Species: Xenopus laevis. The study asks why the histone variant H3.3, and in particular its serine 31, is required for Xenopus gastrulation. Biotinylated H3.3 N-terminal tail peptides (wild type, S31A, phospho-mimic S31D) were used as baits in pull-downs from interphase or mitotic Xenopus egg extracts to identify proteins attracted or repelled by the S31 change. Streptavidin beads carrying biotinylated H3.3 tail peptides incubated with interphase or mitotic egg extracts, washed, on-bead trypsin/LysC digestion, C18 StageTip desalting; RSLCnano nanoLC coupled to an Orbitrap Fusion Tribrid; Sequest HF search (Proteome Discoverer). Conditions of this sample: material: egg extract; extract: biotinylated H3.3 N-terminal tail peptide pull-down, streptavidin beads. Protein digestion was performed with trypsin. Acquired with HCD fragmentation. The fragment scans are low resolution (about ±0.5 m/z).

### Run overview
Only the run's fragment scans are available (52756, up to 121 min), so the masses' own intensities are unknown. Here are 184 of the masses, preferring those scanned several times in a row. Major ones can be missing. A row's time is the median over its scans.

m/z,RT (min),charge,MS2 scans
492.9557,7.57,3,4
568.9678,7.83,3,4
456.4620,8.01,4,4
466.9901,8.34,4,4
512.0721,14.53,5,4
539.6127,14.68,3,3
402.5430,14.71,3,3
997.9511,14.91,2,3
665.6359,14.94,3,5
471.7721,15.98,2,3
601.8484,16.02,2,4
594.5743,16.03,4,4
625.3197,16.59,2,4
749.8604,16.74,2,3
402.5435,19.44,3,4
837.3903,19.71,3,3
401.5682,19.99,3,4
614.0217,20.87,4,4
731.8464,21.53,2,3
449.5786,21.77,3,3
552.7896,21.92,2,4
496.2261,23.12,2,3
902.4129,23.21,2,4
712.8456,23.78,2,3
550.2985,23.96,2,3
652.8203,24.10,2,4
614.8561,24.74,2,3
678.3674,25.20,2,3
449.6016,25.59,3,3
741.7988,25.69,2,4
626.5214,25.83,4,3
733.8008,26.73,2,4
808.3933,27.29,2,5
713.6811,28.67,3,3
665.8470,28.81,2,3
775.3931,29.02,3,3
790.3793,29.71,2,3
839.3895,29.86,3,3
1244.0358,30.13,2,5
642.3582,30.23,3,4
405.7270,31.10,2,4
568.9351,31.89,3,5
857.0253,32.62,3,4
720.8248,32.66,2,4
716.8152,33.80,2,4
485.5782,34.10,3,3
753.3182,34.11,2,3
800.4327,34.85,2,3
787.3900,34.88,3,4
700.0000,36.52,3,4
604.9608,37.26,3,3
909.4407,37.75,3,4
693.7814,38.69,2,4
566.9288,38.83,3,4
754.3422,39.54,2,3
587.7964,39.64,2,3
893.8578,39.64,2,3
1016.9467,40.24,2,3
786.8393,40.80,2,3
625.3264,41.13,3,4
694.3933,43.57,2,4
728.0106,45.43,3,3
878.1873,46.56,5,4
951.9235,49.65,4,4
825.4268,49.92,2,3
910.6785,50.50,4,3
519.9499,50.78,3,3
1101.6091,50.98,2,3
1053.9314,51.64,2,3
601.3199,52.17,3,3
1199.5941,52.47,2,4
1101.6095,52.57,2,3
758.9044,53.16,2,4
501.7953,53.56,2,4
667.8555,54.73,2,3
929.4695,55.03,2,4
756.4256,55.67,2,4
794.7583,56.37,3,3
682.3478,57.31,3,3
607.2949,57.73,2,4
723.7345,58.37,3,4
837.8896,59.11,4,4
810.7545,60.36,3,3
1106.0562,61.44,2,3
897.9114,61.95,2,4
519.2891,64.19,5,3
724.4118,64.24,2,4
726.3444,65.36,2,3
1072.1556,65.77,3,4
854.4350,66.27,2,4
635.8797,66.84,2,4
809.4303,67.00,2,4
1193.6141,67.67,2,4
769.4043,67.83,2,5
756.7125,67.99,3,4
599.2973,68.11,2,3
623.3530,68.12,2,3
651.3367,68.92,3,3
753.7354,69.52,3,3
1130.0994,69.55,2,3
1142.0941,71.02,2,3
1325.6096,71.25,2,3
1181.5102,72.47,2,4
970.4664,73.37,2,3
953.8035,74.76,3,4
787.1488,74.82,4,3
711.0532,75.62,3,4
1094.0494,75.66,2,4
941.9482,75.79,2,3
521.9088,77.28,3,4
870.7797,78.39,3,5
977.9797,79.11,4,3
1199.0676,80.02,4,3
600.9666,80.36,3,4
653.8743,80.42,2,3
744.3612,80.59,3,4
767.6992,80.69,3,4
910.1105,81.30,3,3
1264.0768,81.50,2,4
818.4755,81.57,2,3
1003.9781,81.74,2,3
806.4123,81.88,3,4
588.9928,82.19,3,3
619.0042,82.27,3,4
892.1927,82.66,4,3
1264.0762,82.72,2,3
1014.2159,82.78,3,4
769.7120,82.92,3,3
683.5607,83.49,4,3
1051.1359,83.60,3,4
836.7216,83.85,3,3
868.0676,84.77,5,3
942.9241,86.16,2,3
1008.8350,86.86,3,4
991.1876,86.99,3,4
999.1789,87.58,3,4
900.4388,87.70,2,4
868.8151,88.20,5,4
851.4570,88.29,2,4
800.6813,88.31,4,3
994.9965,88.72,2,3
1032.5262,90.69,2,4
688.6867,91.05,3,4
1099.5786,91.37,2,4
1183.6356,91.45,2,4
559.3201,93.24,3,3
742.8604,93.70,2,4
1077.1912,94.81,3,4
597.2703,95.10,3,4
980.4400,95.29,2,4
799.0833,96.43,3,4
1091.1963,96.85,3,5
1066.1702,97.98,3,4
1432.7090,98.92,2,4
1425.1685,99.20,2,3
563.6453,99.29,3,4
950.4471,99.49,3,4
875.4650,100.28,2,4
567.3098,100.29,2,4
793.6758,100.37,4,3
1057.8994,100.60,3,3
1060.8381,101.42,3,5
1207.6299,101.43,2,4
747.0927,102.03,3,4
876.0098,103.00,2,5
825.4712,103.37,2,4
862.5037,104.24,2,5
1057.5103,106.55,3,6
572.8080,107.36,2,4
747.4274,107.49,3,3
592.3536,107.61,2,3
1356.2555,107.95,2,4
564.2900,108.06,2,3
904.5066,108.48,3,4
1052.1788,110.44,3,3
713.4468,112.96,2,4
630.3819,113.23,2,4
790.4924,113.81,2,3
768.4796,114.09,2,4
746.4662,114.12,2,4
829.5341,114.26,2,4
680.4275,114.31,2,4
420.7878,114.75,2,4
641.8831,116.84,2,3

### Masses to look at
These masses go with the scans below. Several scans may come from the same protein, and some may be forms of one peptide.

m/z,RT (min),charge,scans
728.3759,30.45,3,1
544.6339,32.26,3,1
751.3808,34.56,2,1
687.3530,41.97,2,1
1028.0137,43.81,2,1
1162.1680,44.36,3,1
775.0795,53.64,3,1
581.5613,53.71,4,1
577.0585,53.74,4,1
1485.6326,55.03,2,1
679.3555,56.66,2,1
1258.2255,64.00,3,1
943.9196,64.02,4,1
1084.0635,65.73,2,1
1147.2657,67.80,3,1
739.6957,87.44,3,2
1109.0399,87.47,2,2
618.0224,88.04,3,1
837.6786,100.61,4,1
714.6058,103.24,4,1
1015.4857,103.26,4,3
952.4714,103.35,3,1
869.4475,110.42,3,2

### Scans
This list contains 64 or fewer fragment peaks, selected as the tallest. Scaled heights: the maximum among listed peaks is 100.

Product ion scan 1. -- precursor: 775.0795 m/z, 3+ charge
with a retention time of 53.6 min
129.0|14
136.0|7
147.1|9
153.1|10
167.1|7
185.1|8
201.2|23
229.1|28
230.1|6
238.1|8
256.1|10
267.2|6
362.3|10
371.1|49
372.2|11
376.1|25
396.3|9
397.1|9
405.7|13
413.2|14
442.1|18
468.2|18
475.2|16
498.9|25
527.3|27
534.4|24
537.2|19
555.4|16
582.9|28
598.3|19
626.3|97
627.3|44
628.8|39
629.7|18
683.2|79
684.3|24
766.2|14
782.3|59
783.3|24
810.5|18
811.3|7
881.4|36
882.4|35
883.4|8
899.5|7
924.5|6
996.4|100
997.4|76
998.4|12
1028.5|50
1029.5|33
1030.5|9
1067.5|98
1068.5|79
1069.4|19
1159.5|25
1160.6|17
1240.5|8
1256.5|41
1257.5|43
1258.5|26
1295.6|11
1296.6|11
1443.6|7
ID: RVVISAPSADAPMFVVGVNHEK
Certainty: 99%
Other contenders: none close
Protein: Glyceraldehyde-3-phosphate dehydrogenase (gapdh, P51469)
Marked peaks:
129.0,a1 or y1-H2O
147.1,y1
238.1,b2-H2O
256.1,b2
362.3,b7++
405.7,b8++
413.2,y3
468.2,b4
498.9,b10++
527.3,y4 or a5
534.4,b11++ or y15+++
537.2,b5-H2O
555.4,b5
582.9,b12++
598.3,a6
626.3,b6 or y5
628.8,y11++
683.2,y6
684.3,y6 isotope
782.3,y7
783.3,y7 isotope
810.5,b8
811.3,b8 isotope
881.4,y8 or b9
899.5,b18++
996.4,b10
997.4,b10 isotope
1028.5,y9
1029.5,y9 isotope
1067.5,b11
1068.5,b11 isotope
1159.5,y10
1160.6,y10 isotope
1256.5,y11
1295.6,b13
1296.6,b13 isotope

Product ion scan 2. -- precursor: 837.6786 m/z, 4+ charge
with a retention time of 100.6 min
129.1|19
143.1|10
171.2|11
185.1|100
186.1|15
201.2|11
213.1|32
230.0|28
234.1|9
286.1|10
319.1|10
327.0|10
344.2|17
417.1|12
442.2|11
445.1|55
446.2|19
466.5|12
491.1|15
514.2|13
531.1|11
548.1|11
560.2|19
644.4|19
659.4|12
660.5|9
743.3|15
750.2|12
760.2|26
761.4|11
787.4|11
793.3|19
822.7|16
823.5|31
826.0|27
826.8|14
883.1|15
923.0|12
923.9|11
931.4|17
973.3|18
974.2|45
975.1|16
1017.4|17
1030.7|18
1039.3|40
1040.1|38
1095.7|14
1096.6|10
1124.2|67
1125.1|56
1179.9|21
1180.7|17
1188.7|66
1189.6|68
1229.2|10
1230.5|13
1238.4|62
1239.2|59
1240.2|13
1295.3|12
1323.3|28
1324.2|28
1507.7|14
ID: VINDNFGIVEGLMTTVHAFTATQKTVDGPSGK
Certainty: 99%
Other contenders: none close
Protein: Glyceraldehyde-3-phosphate dehydrogenase (gapdh, P51469)
Marked peaks:
129.1,y1-H2O
185.1,a2
213.1,b2
327.0,b3
442.2,b4
445.1,y5
446.2,y5 isotope
560.2,y6
659.4,y7
743.3,b7-NH3 or y8-NH3
760.2,y8 or b7
822.7,y16++
826.0,y24+++
923.0,y18++
973.3,y19++
1039.3,y20++
1095.7,y21++
1124.2,y22++
1188.7,y12 or y23++
1229.2,y24-H2O++
1230.5,b23++
1238.4,y24++
1323.3,y26++
1507.7,y15

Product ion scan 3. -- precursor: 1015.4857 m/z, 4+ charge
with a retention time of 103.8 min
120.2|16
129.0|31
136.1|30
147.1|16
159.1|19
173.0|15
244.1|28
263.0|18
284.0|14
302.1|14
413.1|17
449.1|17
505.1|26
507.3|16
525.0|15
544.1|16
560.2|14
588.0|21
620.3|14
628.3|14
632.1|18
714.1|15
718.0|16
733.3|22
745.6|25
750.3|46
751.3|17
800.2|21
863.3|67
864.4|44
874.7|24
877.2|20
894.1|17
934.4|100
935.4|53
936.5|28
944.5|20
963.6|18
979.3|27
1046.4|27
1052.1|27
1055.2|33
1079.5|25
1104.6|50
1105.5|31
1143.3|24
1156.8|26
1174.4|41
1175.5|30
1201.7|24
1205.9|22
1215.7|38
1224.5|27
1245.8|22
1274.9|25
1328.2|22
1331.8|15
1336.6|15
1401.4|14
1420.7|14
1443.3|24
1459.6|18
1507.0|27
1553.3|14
ID: GILGYTQDQVVSTDFNGDTHSSIFDADAGIALNENFVK
Certainty: 90%
Other contenders: none close
Protein: Glyceraldehyde-3-phosphate dehydrogenase (gapdh, P51469)
Marked peaks:
129.0,y1-H2O
136.1,imm(Y)
147.1,y1
284.0,b3
507.3,y4
733.3,b7
750.3,y6
751.3,y6 isotope
863.3,y7
864.4,y7 isotope
934.4,y8
935.4,y8 isotope
1104.6,y10
1105.5,y10 isotope
1174.4,b11
1443.3,y27++
1459.6,b14-H2O or y14-NH3
1507.0,b29++

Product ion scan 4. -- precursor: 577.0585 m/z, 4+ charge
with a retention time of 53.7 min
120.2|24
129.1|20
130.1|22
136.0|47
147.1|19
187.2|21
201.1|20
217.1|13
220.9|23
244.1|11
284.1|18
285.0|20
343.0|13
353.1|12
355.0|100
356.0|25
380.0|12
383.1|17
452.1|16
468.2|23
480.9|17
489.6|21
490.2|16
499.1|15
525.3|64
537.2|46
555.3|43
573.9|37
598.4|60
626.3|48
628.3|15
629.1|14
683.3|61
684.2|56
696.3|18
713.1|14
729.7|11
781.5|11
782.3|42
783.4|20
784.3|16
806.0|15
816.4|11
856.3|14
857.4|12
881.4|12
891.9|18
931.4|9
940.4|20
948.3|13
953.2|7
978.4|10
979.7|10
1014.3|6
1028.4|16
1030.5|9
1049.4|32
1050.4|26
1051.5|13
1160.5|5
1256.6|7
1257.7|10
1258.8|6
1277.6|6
Compared with scan 1, this peptide measures about 18.01 Da lighter. The peaks in common include that scan's b4, b5, y1, y6, y7, y9 and y11. Shifted by that mass, divided by the ion's charge: that scan's b10 to 978.4, b10++ to 490.2, b11 to 1049.4, b12++ to 573.9, b13 to 1277.6.
ID: RVVISAPSAD[Dehydrated]APMFVVGVNHEK
Certainty: 50%
Other contenders: RVVISAPS[Dehydrated]ADAPMFVVGVNHEK, 25%; RVVIS[Dehydrated]APSADAPMFVVGVNHEK, 5%
Localization is not certain.
Protein: Glyceraldehyde-3-phosphate dehydrogenase (gapdh, P51469)
Marked peaks, taking the likeliest candidate:
147.1,y1
355.0,b3
356.0,b3 isotope
468.2,b4
490.2,b10++
525.3,b11++
537.2,b5-H2O
555.3,b5
573.9,b12++
626.3,b6 or y5
683.3,y6
713.1,y13++ or b14++
782.3,y7
783.4,y7 isotope
881.4,y8 or b9
978.4,b10
1028.4,y9
1049.4,b11
1050.4,b11 isotope
1256.6,y11
1277.6,b13

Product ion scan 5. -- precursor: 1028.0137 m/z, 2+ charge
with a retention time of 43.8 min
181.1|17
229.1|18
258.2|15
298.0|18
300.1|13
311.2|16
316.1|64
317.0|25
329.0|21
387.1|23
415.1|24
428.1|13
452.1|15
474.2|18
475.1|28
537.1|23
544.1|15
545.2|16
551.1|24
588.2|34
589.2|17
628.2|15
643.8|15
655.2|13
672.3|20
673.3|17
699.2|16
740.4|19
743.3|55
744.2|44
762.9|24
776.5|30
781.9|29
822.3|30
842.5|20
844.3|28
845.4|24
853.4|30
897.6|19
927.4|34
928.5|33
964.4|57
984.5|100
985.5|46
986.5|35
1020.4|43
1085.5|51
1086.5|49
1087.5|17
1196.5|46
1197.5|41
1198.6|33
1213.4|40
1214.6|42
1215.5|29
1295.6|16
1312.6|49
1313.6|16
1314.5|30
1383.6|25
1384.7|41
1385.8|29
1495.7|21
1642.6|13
ID: SPMVEQAVQTGPLENQAQK
Certainty: 99%
Other contenders: none close
Protein: Protein LSM14 homolog B-B (lsm14b-b, Q498K9) (or a close relative)
Marked peaks:
258.2,y2-NH3
298.0,b3-H2O
316.1,b3
387.1,a4
415.1,b4
474.2,y4
544.1,b5
588.2,y5
589.2,y5 isotope
655.2,b6-NH3
672.3,b6
699.2,y6-H2O
743.3,b7
842.5,b8
927.4,y8
984.5,y9
985.5,y9 isotope
1085.5,y10
1196.5,y11-NH3
1197.5,y11-NH3 isotope
1213.4,y11
1295.6,y12-NH3
1312.6,y12
1313.6,y12 isotope
1383.6,y13

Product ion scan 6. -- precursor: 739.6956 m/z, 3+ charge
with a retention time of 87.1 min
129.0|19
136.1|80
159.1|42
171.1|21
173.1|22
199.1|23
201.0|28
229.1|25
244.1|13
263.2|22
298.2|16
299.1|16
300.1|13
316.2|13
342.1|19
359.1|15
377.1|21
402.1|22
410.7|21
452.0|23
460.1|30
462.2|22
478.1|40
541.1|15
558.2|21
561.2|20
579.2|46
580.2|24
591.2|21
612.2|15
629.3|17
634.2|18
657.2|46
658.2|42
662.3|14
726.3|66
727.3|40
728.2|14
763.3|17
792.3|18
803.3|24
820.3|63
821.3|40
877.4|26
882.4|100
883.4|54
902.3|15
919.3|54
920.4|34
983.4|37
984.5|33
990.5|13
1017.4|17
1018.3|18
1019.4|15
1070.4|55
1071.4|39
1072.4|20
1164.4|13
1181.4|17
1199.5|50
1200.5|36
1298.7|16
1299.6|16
ID: WGDAGAVYVVESTGVFTTTEK
Certainty: 99%
Other contenders: none close
Protein: Glyceraldehyde-3-phosphate dehydrogenase (gapdh, P51469)
Marked peaks:
129.0,y1-H2O
136.1,imm(Y)
159.1,imm(W)
244.1,b2
359.1,b3 or y3-H2O
377.1,y3
402.1,a4
410.7,b8++
460.1,y4-H2O or b9++
478.1,y4
558.2,b6
561.2,y5-H2O
579.2,y5
591.2,y11-H2O++
657.2,b7
726.3,y6
727.3,y6 isotope
792.3,a8
820.3,b8
821.3,b8 isotope
882.4,y8
883.4,y8 isotope
919.3,b9
920.4,b9 isotope
983.4,y9
1018.3,b10
1070.4,y10
1071.4,y10 isotope
1181.4,y11-H2O
1199.5,y11
1200.5,y11 isotope
1298.7,y12
1299.6,y12 isotope

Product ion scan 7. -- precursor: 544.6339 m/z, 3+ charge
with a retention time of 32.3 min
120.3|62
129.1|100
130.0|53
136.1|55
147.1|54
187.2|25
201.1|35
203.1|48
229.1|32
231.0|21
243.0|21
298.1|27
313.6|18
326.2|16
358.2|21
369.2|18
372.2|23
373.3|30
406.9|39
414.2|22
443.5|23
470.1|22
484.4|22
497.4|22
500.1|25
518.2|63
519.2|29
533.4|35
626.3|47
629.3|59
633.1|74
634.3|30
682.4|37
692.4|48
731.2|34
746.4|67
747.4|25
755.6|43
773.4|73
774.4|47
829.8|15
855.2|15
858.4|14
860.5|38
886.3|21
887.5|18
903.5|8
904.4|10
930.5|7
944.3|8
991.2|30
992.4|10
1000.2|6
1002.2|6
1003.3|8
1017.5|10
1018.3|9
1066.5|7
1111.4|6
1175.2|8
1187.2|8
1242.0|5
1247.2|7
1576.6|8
ID: RSPVGEFLLDGGRTK
Certainty: 99%
Other contenders: none close
Protein: Tuberin (tsc2.L, A0A8J1LV85)
Marked peaks:
129.1,a1 or y1-H2O
147.1,y1
203.1,y3++
231.0,y2-NH3 or y4++
313.6,b6++
443.5,b8++
518.2,y5
519.2,y5 isotope
626.3,b6
633.1,y6
634.3,y6 isotope
746.4,y7
747.4,y7 isotope
773.4,b7
774.4,b7 isotope
858.4,a8
886.3,b8

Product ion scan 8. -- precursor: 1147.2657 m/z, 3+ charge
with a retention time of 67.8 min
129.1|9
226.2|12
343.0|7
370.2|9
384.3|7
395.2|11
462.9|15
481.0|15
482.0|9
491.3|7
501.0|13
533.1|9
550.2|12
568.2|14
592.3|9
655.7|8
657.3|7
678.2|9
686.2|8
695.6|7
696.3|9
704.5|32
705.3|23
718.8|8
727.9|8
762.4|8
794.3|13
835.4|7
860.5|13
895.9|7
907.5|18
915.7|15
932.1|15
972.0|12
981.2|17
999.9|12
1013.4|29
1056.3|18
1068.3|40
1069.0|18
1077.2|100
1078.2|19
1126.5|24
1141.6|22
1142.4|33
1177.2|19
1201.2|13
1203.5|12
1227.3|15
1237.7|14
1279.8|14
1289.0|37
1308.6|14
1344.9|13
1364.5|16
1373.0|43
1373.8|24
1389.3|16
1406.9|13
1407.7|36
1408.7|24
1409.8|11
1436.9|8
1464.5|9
ID: [Gln->pyro-Glu]-QSGPQSQPAPLNVPPPAAPVLGTVNDENRRPPR
Certainty: 90%
Other contenders: none close
Protein: Protein LSM14 homolog B-B (lsm14b-b, Q498K9)
Marked peaks:
462.9,y7++
550.2,b6-H2O
568.2,b6
678.2,b7-H2O
686.2,y19+++
696.3,b7
718.8,y20+++
762.4,y13++
860.5,y15++
895.9,y16++
907.5,y7-NH3
915.7,y26+++
1068.3,y20-H2O++
1077.2,y20++
1126.5,y21++
1141.6,precursor-H2O+++
1201.2,b25++
1279.8,y24-H2O++
1289.0,y24++
1373.0,y26++
1436.9,y27++

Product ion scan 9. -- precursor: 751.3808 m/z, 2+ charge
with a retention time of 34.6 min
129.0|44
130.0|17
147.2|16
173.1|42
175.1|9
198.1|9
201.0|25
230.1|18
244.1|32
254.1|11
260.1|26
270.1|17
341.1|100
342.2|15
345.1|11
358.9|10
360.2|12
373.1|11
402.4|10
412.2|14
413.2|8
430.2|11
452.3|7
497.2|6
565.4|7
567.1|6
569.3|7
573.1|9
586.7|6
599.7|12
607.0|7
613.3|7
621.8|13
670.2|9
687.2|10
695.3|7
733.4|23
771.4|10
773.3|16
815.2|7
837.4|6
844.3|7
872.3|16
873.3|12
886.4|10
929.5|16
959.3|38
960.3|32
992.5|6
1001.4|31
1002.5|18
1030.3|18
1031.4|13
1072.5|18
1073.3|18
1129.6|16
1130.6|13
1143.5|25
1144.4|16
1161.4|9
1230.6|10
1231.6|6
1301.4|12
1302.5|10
ID: GSDIKDITVCEPPK
Certainty: 65%
Other contenders: GSDIKDLTVCEPPK, 30%
Mass alone cannot separate the I and L versions.
Protein: Protein LSM14 homolog B-B (lsm14b-b, Q498K9) (or a close relative)
Marked peaks, taking the likeliest candidate:
129.0,y1-H2O
147.2,y1
244.1,y2
260.1,b3
341.1,y3
345.1,a4
373.1,b4
452.3,y4-H2O
565.4,y10++
573.1,y5
621.8,y11++
773.3,y7
886.4,y8
929.5,b9
1001.4,y9
1002.5,y9 isotope
1129.6,y10
1130.6,y10 isotope
1143.5,b11-H2O
1161.4,b11
1230.6,a12

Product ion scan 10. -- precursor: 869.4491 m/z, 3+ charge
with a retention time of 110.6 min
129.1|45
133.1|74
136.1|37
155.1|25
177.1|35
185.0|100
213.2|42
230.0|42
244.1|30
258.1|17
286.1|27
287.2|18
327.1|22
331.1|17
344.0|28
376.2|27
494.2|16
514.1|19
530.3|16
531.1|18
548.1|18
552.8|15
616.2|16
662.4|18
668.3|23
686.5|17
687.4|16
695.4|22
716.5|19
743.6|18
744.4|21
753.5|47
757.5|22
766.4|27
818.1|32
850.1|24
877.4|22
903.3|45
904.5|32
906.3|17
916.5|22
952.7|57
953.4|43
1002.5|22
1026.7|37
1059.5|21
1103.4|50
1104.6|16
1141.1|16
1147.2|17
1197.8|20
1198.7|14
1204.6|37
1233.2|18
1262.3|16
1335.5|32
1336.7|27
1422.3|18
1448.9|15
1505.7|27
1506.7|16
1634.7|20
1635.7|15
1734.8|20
Compared with scan 2, the neutral mass is about 741.36 Da lighter. Shared peaks include that scan's b2 and b3. Shifted by that mass, divided by the ion's charge: that scan's y15 to 766.4 (y7 here), y20++ to 668.3 (y12++ here), y22++ to 753.5 (y14++ here), y26++ to 952.7 (y18++ here).
ID: VINDNFGIVEGLMTTVHAFTATQK
Certainty: 99%
Other contenders: none close
Protein: Glyceraldehyde-3-phosphate dehydrogenase (gapdh, P51469)
Marked peaks:
129.1,y1-H2O
185.0,a2
213.2,b2
258.1,y2-NH3
327.1,b3
376.2,y3
530.3,y5-H2O
531.1,y5-NH3
548.1,y5
668.3,y12++
695.4,y6
753.5,y14++
766.4,y7
818.1,y15++
903.3,y8
904.5,y8 isotope
952.7,y18++
1002.5,y9
1103.4,y10
1104.6,y10 isotope
1141.1,y21++
1197.8,y22++
1204.6,y11
1335.5,y12
1336.7,y12 isotope
1448.9,y13
1505.7,y14
1506.7,y14 isotope
1634.7,y15
1635.7,y15 isotope

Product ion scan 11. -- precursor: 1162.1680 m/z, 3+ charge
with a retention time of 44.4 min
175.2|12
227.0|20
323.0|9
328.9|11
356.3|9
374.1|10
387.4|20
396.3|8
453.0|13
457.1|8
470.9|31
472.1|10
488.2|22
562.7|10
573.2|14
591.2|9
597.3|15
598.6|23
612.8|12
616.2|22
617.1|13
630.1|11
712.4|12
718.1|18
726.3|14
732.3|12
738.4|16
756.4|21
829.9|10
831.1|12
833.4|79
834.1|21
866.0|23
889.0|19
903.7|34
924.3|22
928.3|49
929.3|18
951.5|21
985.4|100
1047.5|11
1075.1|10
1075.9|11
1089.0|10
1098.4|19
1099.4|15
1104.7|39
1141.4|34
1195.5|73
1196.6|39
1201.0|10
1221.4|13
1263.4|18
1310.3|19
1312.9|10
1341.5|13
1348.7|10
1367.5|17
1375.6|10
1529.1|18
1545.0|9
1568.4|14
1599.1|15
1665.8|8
ID: AGEEKTDSGVETQNSDGNPEEDPLGPNTYYDR
Certainty: 90%
Other contenders: none close
Protein: Protein LSM14 homolog B-B (lsm14b-b, Q498K9)
Marked peaks:
175.2,y1
227.0,y3++
488.2,b10++
616.2,y4 or b6
833.4,y14++
928.3,y7
929.3,y7 isotope
985.4,y8
1098.4,y9
1099.4,y9 isotope
1141.4,y20++
1195.5,y10
1196.6,y10 isotope
1375.6,b27-H2O++
1665.8,y14

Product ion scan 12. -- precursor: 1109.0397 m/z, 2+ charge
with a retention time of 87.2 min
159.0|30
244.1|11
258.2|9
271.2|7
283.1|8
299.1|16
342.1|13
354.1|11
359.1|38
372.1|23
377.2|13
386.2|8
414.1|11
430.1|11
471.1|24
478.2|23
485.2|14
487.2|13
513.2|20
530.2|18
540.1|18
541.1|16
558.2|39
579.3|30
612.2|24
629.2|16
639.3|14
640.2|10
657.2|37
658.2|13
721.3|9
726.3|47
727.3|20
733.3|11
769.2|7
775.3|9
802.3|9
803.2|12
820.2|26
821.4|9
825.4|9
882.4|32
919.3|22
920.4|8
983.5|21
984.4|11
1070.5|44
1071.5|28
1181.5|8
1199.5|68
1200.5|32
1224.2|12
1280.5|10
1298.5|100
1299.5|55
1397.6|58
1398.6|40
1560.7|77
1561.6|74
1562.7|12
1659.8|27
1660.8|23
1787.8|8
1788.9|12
Same neutral mass as scan 6, at another charge and at about the same time. The peaks in common include scan 6's y4, y5, y6, y8, y9, y10, y11 and y12.
ID: WGDAGAVYVVESTGVFTTTEK
Certainty: 99%
Other contenders: none close
Protein: Glyceraldehyde-3-phosphate dehydrogenase (gapdh, P51469)
Marked peaks:
244.1,b2
258.2,y2-H2O
359.1,b3
377.2,y3
430.1,b4
478.2,y4
487.2,b5
530.2,a6
540.1,b6-H2O
558.2,b6
579.3,y5
629.2,a7
639.3,b7-H2O
657.2,b7
658.2,b7 isotope
726.3,y6
727.3,y6 isotope
802.3,b8-H2O
803.2,b8-NH3
820.2,b8
821.4,b8 isotope
825.4,y7
882.4,y8
919.3,b9
920.4,b9 isotope
983.5,y9
984.4,y9 isotope
1070.5,y10
1071.5,y10 isotope
1181.5,y11-H2O
1199.5,y11
1200.5,y11 isotope
1280.5,y12-H2O
1298.5,y12
1299.5,y12 isotope
1397.6,y13
1398.6,y13 isotope
1560.7,y14
1561.6,y14 isotope
1659.8,y15
1660.8,y15 isotope
1787.8,y17

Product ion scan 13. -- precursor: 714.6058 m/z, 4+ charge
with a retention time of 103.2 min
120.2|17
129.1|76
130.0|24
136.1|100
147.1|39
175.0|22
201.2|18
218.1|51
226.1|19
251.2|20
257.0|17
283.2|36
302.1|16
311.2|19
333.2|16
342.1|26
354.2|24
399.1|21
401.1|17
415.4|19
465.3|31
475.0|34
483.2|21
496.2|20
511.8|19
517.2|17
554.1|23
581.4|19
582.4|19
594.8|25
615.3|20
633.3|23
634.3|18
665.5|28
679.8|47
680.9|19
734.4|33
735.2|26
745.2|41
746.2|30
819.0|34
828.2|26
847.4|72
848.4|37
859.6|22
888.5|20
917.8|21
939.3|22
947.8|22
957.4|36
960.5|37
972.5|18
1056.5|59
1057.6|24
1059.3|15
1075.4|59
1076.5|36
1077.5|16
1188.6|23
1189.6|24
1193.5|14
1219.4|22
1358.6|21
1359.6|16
ID: SSDNAPQKEVYFMGLIDILTHYDAK
Certainty: 99%
Other contenders: none close
Protein: Phosphatidylinositol 5-phosphate 4-kinase type-2 gamma (pip4k2c, Q5PQ01)
Marked peaks:
129.1,y1-H2O
136.1,imm(Y)
147.1,y1
175.0,b2
201.2,y2-NH3
218.1,y2
333.2,y3
475.0,b5
496.2,y4
554.1,b6-H2O
594.8,y10++ or y15-H2O+++
615.3,y5-H2O
633.3,y5
679.8,y12++
734.4,y6
745.2,y13++
819.0,y14++
828.2,b8
847.4,y7
848.4,y7 isotope
939.3,b9-H2O or b17-H2O++
957.4,b9
960.5,y8
1056.5,b10
1057.6,b10 isotope
1075.4,y9
1076.5,y9 isotope
1188.6,y10
1219.4,b11
1358.6,y12
1359.6,y12 isotope

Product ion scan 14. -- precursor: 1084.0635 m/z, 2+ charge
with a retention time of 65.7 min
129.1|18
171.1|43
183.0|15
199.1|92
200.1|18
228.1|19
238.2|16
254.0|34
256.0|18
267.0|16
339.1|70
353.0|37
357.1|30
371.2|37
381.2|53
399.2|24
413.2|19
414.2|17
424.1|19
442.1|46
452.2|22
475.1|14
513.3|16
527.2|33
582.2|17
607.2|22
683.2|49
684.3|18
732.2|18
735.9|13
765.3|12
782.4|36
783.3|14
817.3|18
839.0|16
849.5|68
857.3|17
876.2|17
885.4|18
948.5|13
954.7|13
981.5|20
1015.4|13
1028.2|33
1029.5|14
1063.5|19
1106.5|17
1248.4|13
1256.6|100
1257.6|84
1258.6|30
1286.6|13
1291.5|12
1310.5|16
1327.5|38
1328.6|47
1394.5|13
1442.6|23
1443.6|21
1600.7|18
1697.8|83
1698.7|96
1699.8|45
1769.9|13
Against scan 1, the neutral mass is about 156.10 Da lighter. The peaks in common include that scan's y3, y6, y7 and y11. Moved by the same mass: that scan's b5 to 399.2 (b4 here).
ID: VVISAPSADAPMFVVGVNHEK
Certainty: 99%
Other contenders: none close
Protein: Glyceraldehyde-3-phosphate dehydrogenase (gapdh, P51469)
Marked peaks:
171.1,a2
199.1,b2
371.2,a4
381.2,b4-H2O
399.2,b4
413.2,y3
452.2,b5-H2O
527.2,y4
683.2,y6
684.3,y6 isotope
765.3,y7-NH3
782.4,y7
783.3,y7 isotope
849.5,y16++
885.4,y17++
1256.6,y11
1257.6,y11 isotope
1286.6,b13
1310.5,y12-NH3
1327.5,y12
1442.6,y13
1443.6,y13 isotope
1600.7,y15
1697.8,y16
1698.7,y16 isotope

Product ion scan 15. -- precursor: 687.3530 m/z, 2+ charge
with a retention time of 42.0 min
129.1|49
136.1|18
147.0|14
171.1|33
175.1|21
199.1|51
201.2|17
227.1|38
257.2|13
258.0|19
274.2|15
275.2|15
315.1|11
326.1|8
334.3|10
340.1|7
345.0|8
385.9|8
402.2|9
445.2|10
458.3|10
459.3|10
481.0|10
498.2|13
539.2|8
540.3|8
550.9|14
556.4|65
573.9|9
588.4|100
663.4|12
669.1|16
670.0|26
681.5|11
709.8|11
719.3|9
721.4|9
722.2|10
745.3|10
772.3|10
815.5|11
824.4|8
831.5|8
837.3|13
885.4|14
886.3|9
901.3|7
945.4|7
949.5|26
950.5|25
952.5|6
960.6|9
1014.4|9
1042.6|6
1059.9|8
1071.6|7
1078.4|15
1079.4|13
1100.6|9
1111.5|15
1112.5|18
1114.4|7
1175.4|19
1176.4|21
ID: VVPELDEM[Oxidation]GLQK
Certainty: 99%
Other contenders: none close
Protein: Programmed cell death protein 4 (MGC69154, A0A8J1LID9)
Marked peaks:
129.1,y1-H2O
147.0,y1
171.1,a2
199.1,b2
257.2,y2-H2O
275.2,y2
445.2,y4
588.4,y10++
721.4,y6
901.3,a8
949.5,y8
1071.6,a10
1078.4,y9
1079.4,y9 isotope
1175.4,y10

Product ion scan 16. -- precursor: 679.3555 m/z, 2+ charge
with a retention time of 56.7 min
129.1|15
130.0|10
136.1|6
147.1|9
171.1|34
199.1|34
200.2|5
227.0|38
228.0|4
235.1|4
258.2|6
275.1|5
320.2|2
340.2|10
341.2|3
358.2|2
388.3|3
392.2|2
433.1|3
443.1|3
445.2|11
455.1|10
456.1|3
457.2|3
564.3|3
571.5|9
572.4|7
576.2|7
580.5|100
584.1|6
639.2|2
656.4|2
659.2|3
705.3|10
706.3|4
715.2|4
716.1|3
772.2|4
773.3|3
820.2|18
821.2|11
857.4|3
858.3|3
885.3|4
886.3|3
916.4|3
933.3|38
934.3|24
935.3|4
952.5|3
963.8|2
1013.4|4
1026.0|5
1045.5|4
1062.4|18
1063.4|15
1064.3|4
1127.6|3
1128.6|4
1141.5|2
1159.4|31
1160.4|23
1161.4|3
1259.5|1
Against scan 15, the neutral mass is about 15.99 Da lighter. Recurring here: scan 15's b2, y1, y2 and y4. Moved by the same mass, divided by the ion's charge: that scan's y6 to 705.3, y8 to 933.3, y9 to 1062.4, y10 to 1159.4, y10++ to 580.5.
ID: VVPELDEMGLQK
Certainty: 99%
Other contenders: none close
Protein: Programmed cell death protein 4 (MGC69154, A0A8J1LID9)
Marked peaks:
129.1,y1-H2O
147.1,y1
171.1,a2
199.1,b2
275.1,y2
388.3,y3
445.2,y4
576.2,y5
580.5,y10++
705.3,y6
706.3,y6 isotope
820.2,y7
821.2,y7 isotope
916.4,y8-NH3
933.3,y8
934.3,y8 isotope
952.5,b9-H2O
1045.5,y9-NH3
1062.4,y9
1063.4,y9 isotope
1141.5,y10-H2O
1159.4,y10
1160.4,y10 isotope

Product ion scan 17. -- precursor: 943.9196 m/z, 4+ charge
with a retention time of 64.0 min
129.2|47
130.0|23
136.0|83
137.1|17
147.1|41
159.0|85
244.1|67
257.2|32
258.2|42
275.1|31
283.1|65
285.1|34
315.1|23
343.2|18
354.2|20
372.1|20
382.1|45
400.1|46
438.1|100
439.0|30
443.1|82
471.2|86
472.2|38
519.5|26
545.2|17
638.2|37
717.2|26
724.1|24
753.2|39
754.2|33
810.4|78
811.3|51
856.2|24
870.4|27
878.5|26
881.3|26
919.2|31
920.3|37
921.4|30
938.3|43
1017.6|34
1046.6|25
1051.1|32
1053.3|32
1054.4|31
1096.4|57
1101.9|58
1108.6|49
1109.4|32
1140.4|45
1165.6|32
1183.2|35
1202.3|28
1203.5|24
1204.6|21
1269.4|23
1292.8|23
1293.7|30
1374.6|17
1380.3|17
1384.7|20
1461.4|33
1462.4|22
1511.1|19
ID: GVWGAPGQVYGDQELDARDPNYDESDQGDTVYQK
Certainty: 99%
Other contenders: none close
Protein: Programmed cell death protein 4 (MGC69154, A0A8J1LID9)
Marked peaks:
136.0,imm(Y)
147.1,y1
159.0,imm(W)
275.1,y2
315.1,a3
343.2,b3
372.1,a4
382.1,b4-H2O
400.1,b4
438.1,y3
439.0,y3 isotope
471.2,b5
638.2,y5
753.2,b8 or y6
810.4,y7
811.3,y7 isotope
920.3,y24+++ or y8-H2O
938.3,y8
1051.1,y18++
1053.3,y9
1108.6,y19++
1140.4,y10
1269.4,y11
1293.7,y22++
1384.7,y12
1461.4,y25++
1511.1,y26++ or b28++

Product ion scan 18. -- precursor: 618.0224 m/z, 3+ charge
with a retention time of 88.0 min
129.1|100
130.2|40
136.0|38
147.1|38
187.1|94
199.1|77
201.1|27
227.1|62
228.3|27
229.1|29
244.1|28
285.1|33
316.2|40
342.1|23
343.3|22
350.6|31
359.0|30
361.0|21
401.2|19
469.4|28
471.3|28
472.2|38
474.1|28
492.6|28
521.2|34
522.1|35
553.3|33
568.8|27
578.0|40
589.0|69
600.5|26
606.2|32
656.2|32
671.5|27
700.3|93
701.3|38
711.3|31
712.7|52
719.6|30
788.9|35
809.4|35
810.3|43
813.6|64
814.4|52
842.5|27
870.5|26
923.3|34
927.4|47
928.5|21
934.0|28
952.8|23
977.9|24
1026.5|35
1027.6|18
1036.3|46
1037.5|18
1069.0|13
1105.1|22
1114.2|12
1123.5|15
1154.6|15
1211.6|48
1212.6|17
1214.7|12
ID: LLSDLVGKVLNPEDIAR
Certainty: 99%
Other contenders: none close
Protein: Programmed cell death protein 4 (MGC69154, A0A8J1LID9)
Marked peaks:
199.1,a2
227.1,b2
229.1,y2-NH3
342.1,y3-NH3
350.6,y6++
401.2,a4
474.1,y4
568.8,y10-H2O++ or b11-NH3++
578.0,y10++
606.2,y11++
656.2,y12++
700.3,y6
701.3,y6 isotope
712.7,y13++
813.6,y15++
814.4,y7
927.4,y8
928.5,y8 isotope
1026.5,y9
1027.6,y9 isotope
1154.6,y10
1211.6,y11
1212.6,y11 isotope

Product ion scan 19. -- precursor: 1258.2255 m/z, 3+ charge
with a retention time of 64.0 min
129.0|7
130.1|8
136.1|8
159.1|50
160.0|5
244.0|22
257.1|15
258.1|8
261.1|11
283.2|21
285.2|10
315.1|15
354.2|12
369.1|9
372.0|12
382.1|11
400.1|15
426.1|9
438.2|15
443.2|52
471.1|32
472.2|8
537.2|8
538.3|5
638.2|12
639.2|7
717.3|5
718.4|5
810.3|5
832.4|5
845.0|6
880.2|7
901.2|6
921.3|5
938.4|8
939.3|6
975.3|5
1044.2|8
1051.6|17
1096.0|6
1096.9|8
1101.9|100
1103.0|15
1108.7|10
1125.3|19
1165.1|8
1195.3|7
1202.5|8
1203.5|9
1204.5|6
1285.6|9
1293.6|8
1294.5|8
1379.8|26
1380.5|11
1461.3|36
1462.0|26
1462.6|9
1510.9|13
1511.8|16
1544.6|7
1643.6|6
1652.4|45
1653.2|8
Same neutral mass as scan 17, in a different charge state and at about the same time. Recurring here: scan 17's b5, y3, y5, y7, y8, y19++, y22++ and y25++.
ID: GVWGAPGQVYGDQELDARDPNYDESDQGDTVYQK
Certainty: 90%
Other contenders: none close
Protein: Programmed cell death protein 4 (MGC69154, A0A8J1LID9)
Marked peaks:
130.1,y1-NH3
136.1,imm(Y)
159.1,imm(W)
257.1,y2-H2O
315.1,a3
382.1,b4-H2O
400.1,b4
438.2,y3
443.2,a5
471.1,b5
472.2,b5 isotope
537.2,y4
638.2,y5
810.3,y7
901.2,y23+++
921.3,y8-NH3
938.4,y8
939.3,y8 isotope
1101.9,y29+++
1108.7,y19++
1125.3,y30+++
1165.1,y20++
1195.3,b22++
1293.6,y22++
1379.8,y24++
1461.3,y25++
1510.9,y26++ or b28++
1643.6,y14-H2O

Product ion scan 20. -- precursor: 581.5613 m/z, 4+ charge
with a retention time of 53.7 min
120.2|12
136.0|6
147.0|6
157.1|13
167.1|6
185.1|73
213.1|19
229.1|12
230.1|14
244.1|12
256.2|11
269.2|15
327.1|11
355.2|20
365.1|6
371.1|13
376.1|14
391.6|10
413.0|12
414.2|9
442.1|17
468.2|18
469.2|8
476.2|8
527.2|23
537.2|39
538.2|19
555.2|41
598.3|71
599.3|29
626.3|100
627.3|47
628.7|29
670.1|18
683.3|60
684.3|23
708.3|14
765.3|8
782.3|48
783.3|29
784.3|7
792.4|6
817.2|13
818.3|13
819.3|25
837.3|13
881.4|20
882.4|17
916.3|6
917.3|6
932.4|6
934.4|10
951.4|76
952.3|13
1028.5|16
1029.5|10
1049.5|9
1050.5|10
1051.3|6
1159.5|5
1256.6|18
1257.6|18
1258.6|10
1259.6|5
The same neutral mass as scan 1, in a different charge state and at about the same time. Shared peaks include that scan's y1, y3, y6, y7, y9, y10, y11 and y11++.
ID: RVVISAPSADAPMFVVGVNHEK
Certainty: 99%
Other contenders: none close
Protein: Glyceraldehyde-3-phosphate dehydrogenase (gapdh, P51469)
Marked peaks:
147.0,y1
256.2,b2
327.1,a3
355.2,b3
413.0,y3
468.2,b4
469.2,b4 isotope
527.2,y4
537.2,b5-H2O
555.2,b5
598.3,a6
626.3,b6 or y5
628.7,y11++
683.3,y6
684.3,y6 isotope
765.3,y7-NH3
782.3,y7
783.3,y7 isotope
881.4,y8 or b9
1028.5,y9
1029.5,y9 isotope
1049.5,b11-H2O
1050.5,b11-NH3
1051.3,b11-NH3 isotope
1159.5,y10
1256.6,y11

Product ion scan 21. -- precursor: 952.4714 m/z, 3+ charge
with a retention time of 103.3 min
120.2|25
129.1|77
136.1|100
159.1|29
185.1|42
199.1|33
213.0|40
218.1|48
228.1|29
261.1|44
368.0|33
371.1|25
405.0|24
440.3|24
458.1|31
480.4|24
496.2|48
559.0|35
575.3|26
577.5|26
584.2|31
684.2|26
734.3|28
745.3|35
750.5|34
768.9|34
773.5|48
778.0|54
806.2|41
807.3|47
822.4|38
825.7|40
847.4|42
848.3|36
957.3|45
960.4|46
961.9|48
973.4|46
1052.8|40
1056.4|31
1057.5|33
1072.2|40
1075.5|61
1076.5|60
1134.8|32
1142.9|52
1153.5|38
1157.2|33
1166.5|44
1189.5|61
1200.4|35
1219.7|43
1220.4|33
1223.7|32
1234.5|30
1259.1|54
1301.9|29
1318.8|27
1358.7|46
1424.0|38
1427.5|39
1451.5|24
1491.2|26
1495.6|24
Same neutral mass as scan 13, in a different charge state and at about the same time. The peaks in common include scan 13's y2, y4, y6, y7, y8, y9, y12 and y13++.
ID: SSDNAPQKEVYFMGLIDILTHYDAK
Certainty: 99%
Other contenders: none close
Protein: Phosphatidylinositol 5-phosphate 4-kinase type-2 gamma (pip4k2c, Q5PQ01)
Marked peaks:
120.2,imm(F)
129.1,y1-H2O
136.1,imm(Y)
218.1,y2
458.1,b5-NH3
496.2,y4
684.2,b12++
734.3,y6
745.3,y13++
778.0,b14++
847.4,y7
957.3,b9
960.4,y8
1056.4,b10
1075.5,y9
1142.9,y19++
1219.7,b11
1358.7,y12

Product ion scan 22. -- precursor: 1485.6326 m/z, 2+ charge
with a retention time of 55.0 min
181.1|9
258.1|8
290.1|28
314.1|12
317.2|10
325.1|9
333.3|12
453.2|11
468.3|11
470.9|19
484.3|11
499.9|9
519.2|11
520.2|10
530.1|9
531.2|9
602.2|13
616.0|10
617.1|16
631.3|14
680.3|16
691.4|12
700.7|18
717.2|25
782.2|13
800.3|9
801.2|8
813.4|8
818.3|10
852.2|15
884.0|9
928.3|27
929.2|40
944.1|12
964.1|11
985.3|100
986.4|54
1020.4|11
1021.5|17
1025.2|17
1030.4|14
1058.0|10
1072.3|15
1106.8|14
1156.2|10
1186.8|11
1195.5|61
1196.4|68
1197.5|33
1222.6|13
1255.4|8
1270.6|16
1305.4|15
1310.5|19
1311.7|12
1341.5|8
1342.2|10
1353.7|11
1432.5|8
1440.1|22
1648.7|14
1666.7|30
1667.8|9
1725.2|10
Relative to scan 11, this peptide measures about 514.23 Da lighter. Recurring here: scan 11's y7, y8 and y10.
ID: TDSGVETQNSDGNPEEDPLGPNTYYDR
Certainty: 90%
Other contenders: none close
Protein: Protein LSM14 homolog B-B (lsm14b-b, Q498K9) (or a close relative)
Marked peaks:
290.1,y2
453.2,y3
717.2,y5
800.3,b8-H2O
818.3,b8
928.3,y7
985.3,y8
986.4,y8 isotope
1195.5,y10
1305.4,b13
1310.5,y11
1311.7,y11 isotope

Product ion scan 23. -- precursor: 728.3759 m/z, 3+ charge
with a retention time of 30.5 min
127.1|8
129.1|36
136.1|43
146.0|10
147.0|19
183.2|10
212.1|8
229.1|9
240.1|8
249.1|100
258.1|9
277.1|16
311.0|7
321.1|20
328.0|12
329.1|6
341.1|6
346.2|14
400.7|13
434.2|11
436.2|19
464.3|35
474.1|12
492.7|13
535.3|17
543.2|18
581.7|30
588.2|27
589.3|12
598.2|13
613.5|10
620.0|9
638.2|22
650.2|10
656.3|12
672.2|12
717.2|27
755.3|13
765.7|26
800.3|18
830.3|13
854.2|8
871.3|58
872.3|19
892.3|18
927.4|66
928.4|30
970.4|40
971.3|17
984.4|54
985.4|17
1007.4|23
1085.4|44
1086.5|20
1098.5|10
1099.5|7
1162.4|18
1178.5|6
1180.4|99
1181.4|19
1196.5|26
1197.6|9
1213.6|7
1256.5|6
Relative to scan 5, the neutral mass is about 128.09 Da heavier. The peaks in common include scan 5's y4, y5, y8, y9, y10 and y11. Shifted by that mass: that scan's b5 to 672.2 (b6 here), b6 to 800.3 (b7 here), b7 to 871.3 (b8 here), b8 to 970.4 (b9 here).
ID: KSPMVEQAVQTGPLENQAQK
Certainty: 99%
Other contenders: none close
Protein: Protein LSM14 homolog B-B (lsm14b-b, Q498K9) (or a close relative)
Marked peaks:
129.1,y1-H2O
147.0,y1
258.1,y2-NH3
328.0,y3-H2O
346.2,y3
400.7,b7++
436.2,b8++
464.3,y8++
474.1,y4
492.7,y9++
543.2,b5 or y10++
588.2,y5
589.3,y5 isotope
598.2,y11-H2O++
672.2,b6
717.2,y6
800.3,b7
830.3,y7
854.2,b8-NH3
871.3,b8
872.3,b8 isotope
927.4,y8
928.4,y8 isotope
970.4,b9
971.3,b9 isotope
984.4,y9
985.4,y9 isotope
1085.4,y10
1086.5,y10 isotope
1098.5,b10
1099.5,b10 isotope
1196.5,y11-NH3
1197.6,y11-NH3 isotope
1213.6,y11
1256.5,b12

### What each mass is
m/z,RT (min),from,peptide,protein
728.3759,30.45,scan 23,KSPMVEQAVQTGPLENQAQK,lsm14b-b (or a close relative)
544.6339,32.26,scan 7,RSPVGEFLLDGGRTK,tsc2.L
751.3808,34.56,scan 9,GSDIKDITVCEPPK (I or L uncertain),lsm14b-b (or a close relative)
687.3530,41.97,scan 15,VVPELDEM[Oxidation]GLQK,Programmed cell death protein 4 (A0A8J1LID9)
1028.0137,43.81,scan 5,SPMVEQAVQTGPLENQAQK,lsm14b-b (or a close relative)
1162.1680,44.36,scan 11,AGEEKTDSGVETQNSDGNPEEDPLGPNTYYDR,lsm14b-b
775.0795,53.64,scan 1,RVVISAPSADAPMFVVGVNHEK,gapdh
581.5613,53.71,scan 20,RVVISAPSADAPMFVVGVNHEK,gapdh
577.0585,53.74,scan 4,RVVISAPSAD[Dehydrated]APMFVVGVNHEK (site uncertain),gapdh
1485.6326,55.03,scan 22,TDSGVETQNSDGNPEEDPLGPNTYYDR,lsm14b-b (or a close relative)
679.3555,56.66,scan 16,VVPELDEMGLQK,Programmed cell death protein 4 (A0A8J1LID9)
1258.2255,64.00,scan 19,GVWGAPGQVYGDQELDARDPNYDESDQGDTVYQK,Programmed cell death protein 4 (A0A8J1LID9)
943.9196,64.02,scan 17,GVWGAPGQVYGDQELDARDPNYDESDQGDTVYQK,Programmed cell death protein 4 (A0A8J1LID9)
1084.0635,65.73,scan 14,VVISAPSADAPMFVVGVNHEK,gapdh
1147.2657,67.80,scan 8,[Gln->pyro-Glu]-QSGPQSQPAPLNVPPPAAPVLGTVNDENRRPPR,lsm14b-b
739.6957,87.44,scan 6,WGDAGAVYVVESTGVFTTTEK,gapdh
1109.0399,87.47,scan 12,WGDAGAVYVVESTGVFTTTEK,gapdh
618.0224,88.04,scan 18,LLSDLVGKVLNPEDIAR,Programmed cell death protein 4 (A0A8J1LID9)
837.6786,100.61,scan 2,VINDNFGIVEGLMTTVHAFTATQKTVDGPSGK,gapdh
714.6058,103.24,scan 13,SSDNAPQKEVYFMGLIDILTHYDAK,pip4k2c
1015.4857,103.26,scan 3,GILGYTQDQVVSTDFNGDTHSSIFDADAGIALNENFVK,gapdh
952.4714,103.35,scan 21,SSDNAPQKEVYFMGLIDILTHYDAK,pip4k2c
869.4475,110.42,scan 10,VINDNFGIVEGLMTTVHAFTATQK,gapdh

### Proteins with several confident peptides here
- Scans 1, 2, 3, 4, 6, 10, 12, 14 and 20: 6 peptides of Glyceraldehyde-3-phosphate dehydrogenase (gapdh, P51469). These scans cover residues 85-105, 116-137, 161-192 and 270-307 of its 333 residues.
- Scans 5, 8, 9, 11, 22 and 23: 6 peptides of Protein LSM14 homolog B-B (lsm14b-b, Q498K9). These scans cover residues 69-82, 148-167, 184-216 and 280-311 of its 380 residues. 4 of the peptides could also come from a close relative.
- Scans 15, 16, 17, 18 and 19: 3 peptides of Programmed cell death protein 4 (MGC69154, A0A8J1LID9). These scans cover residues 139-184 and 240-256 of its 484 residues.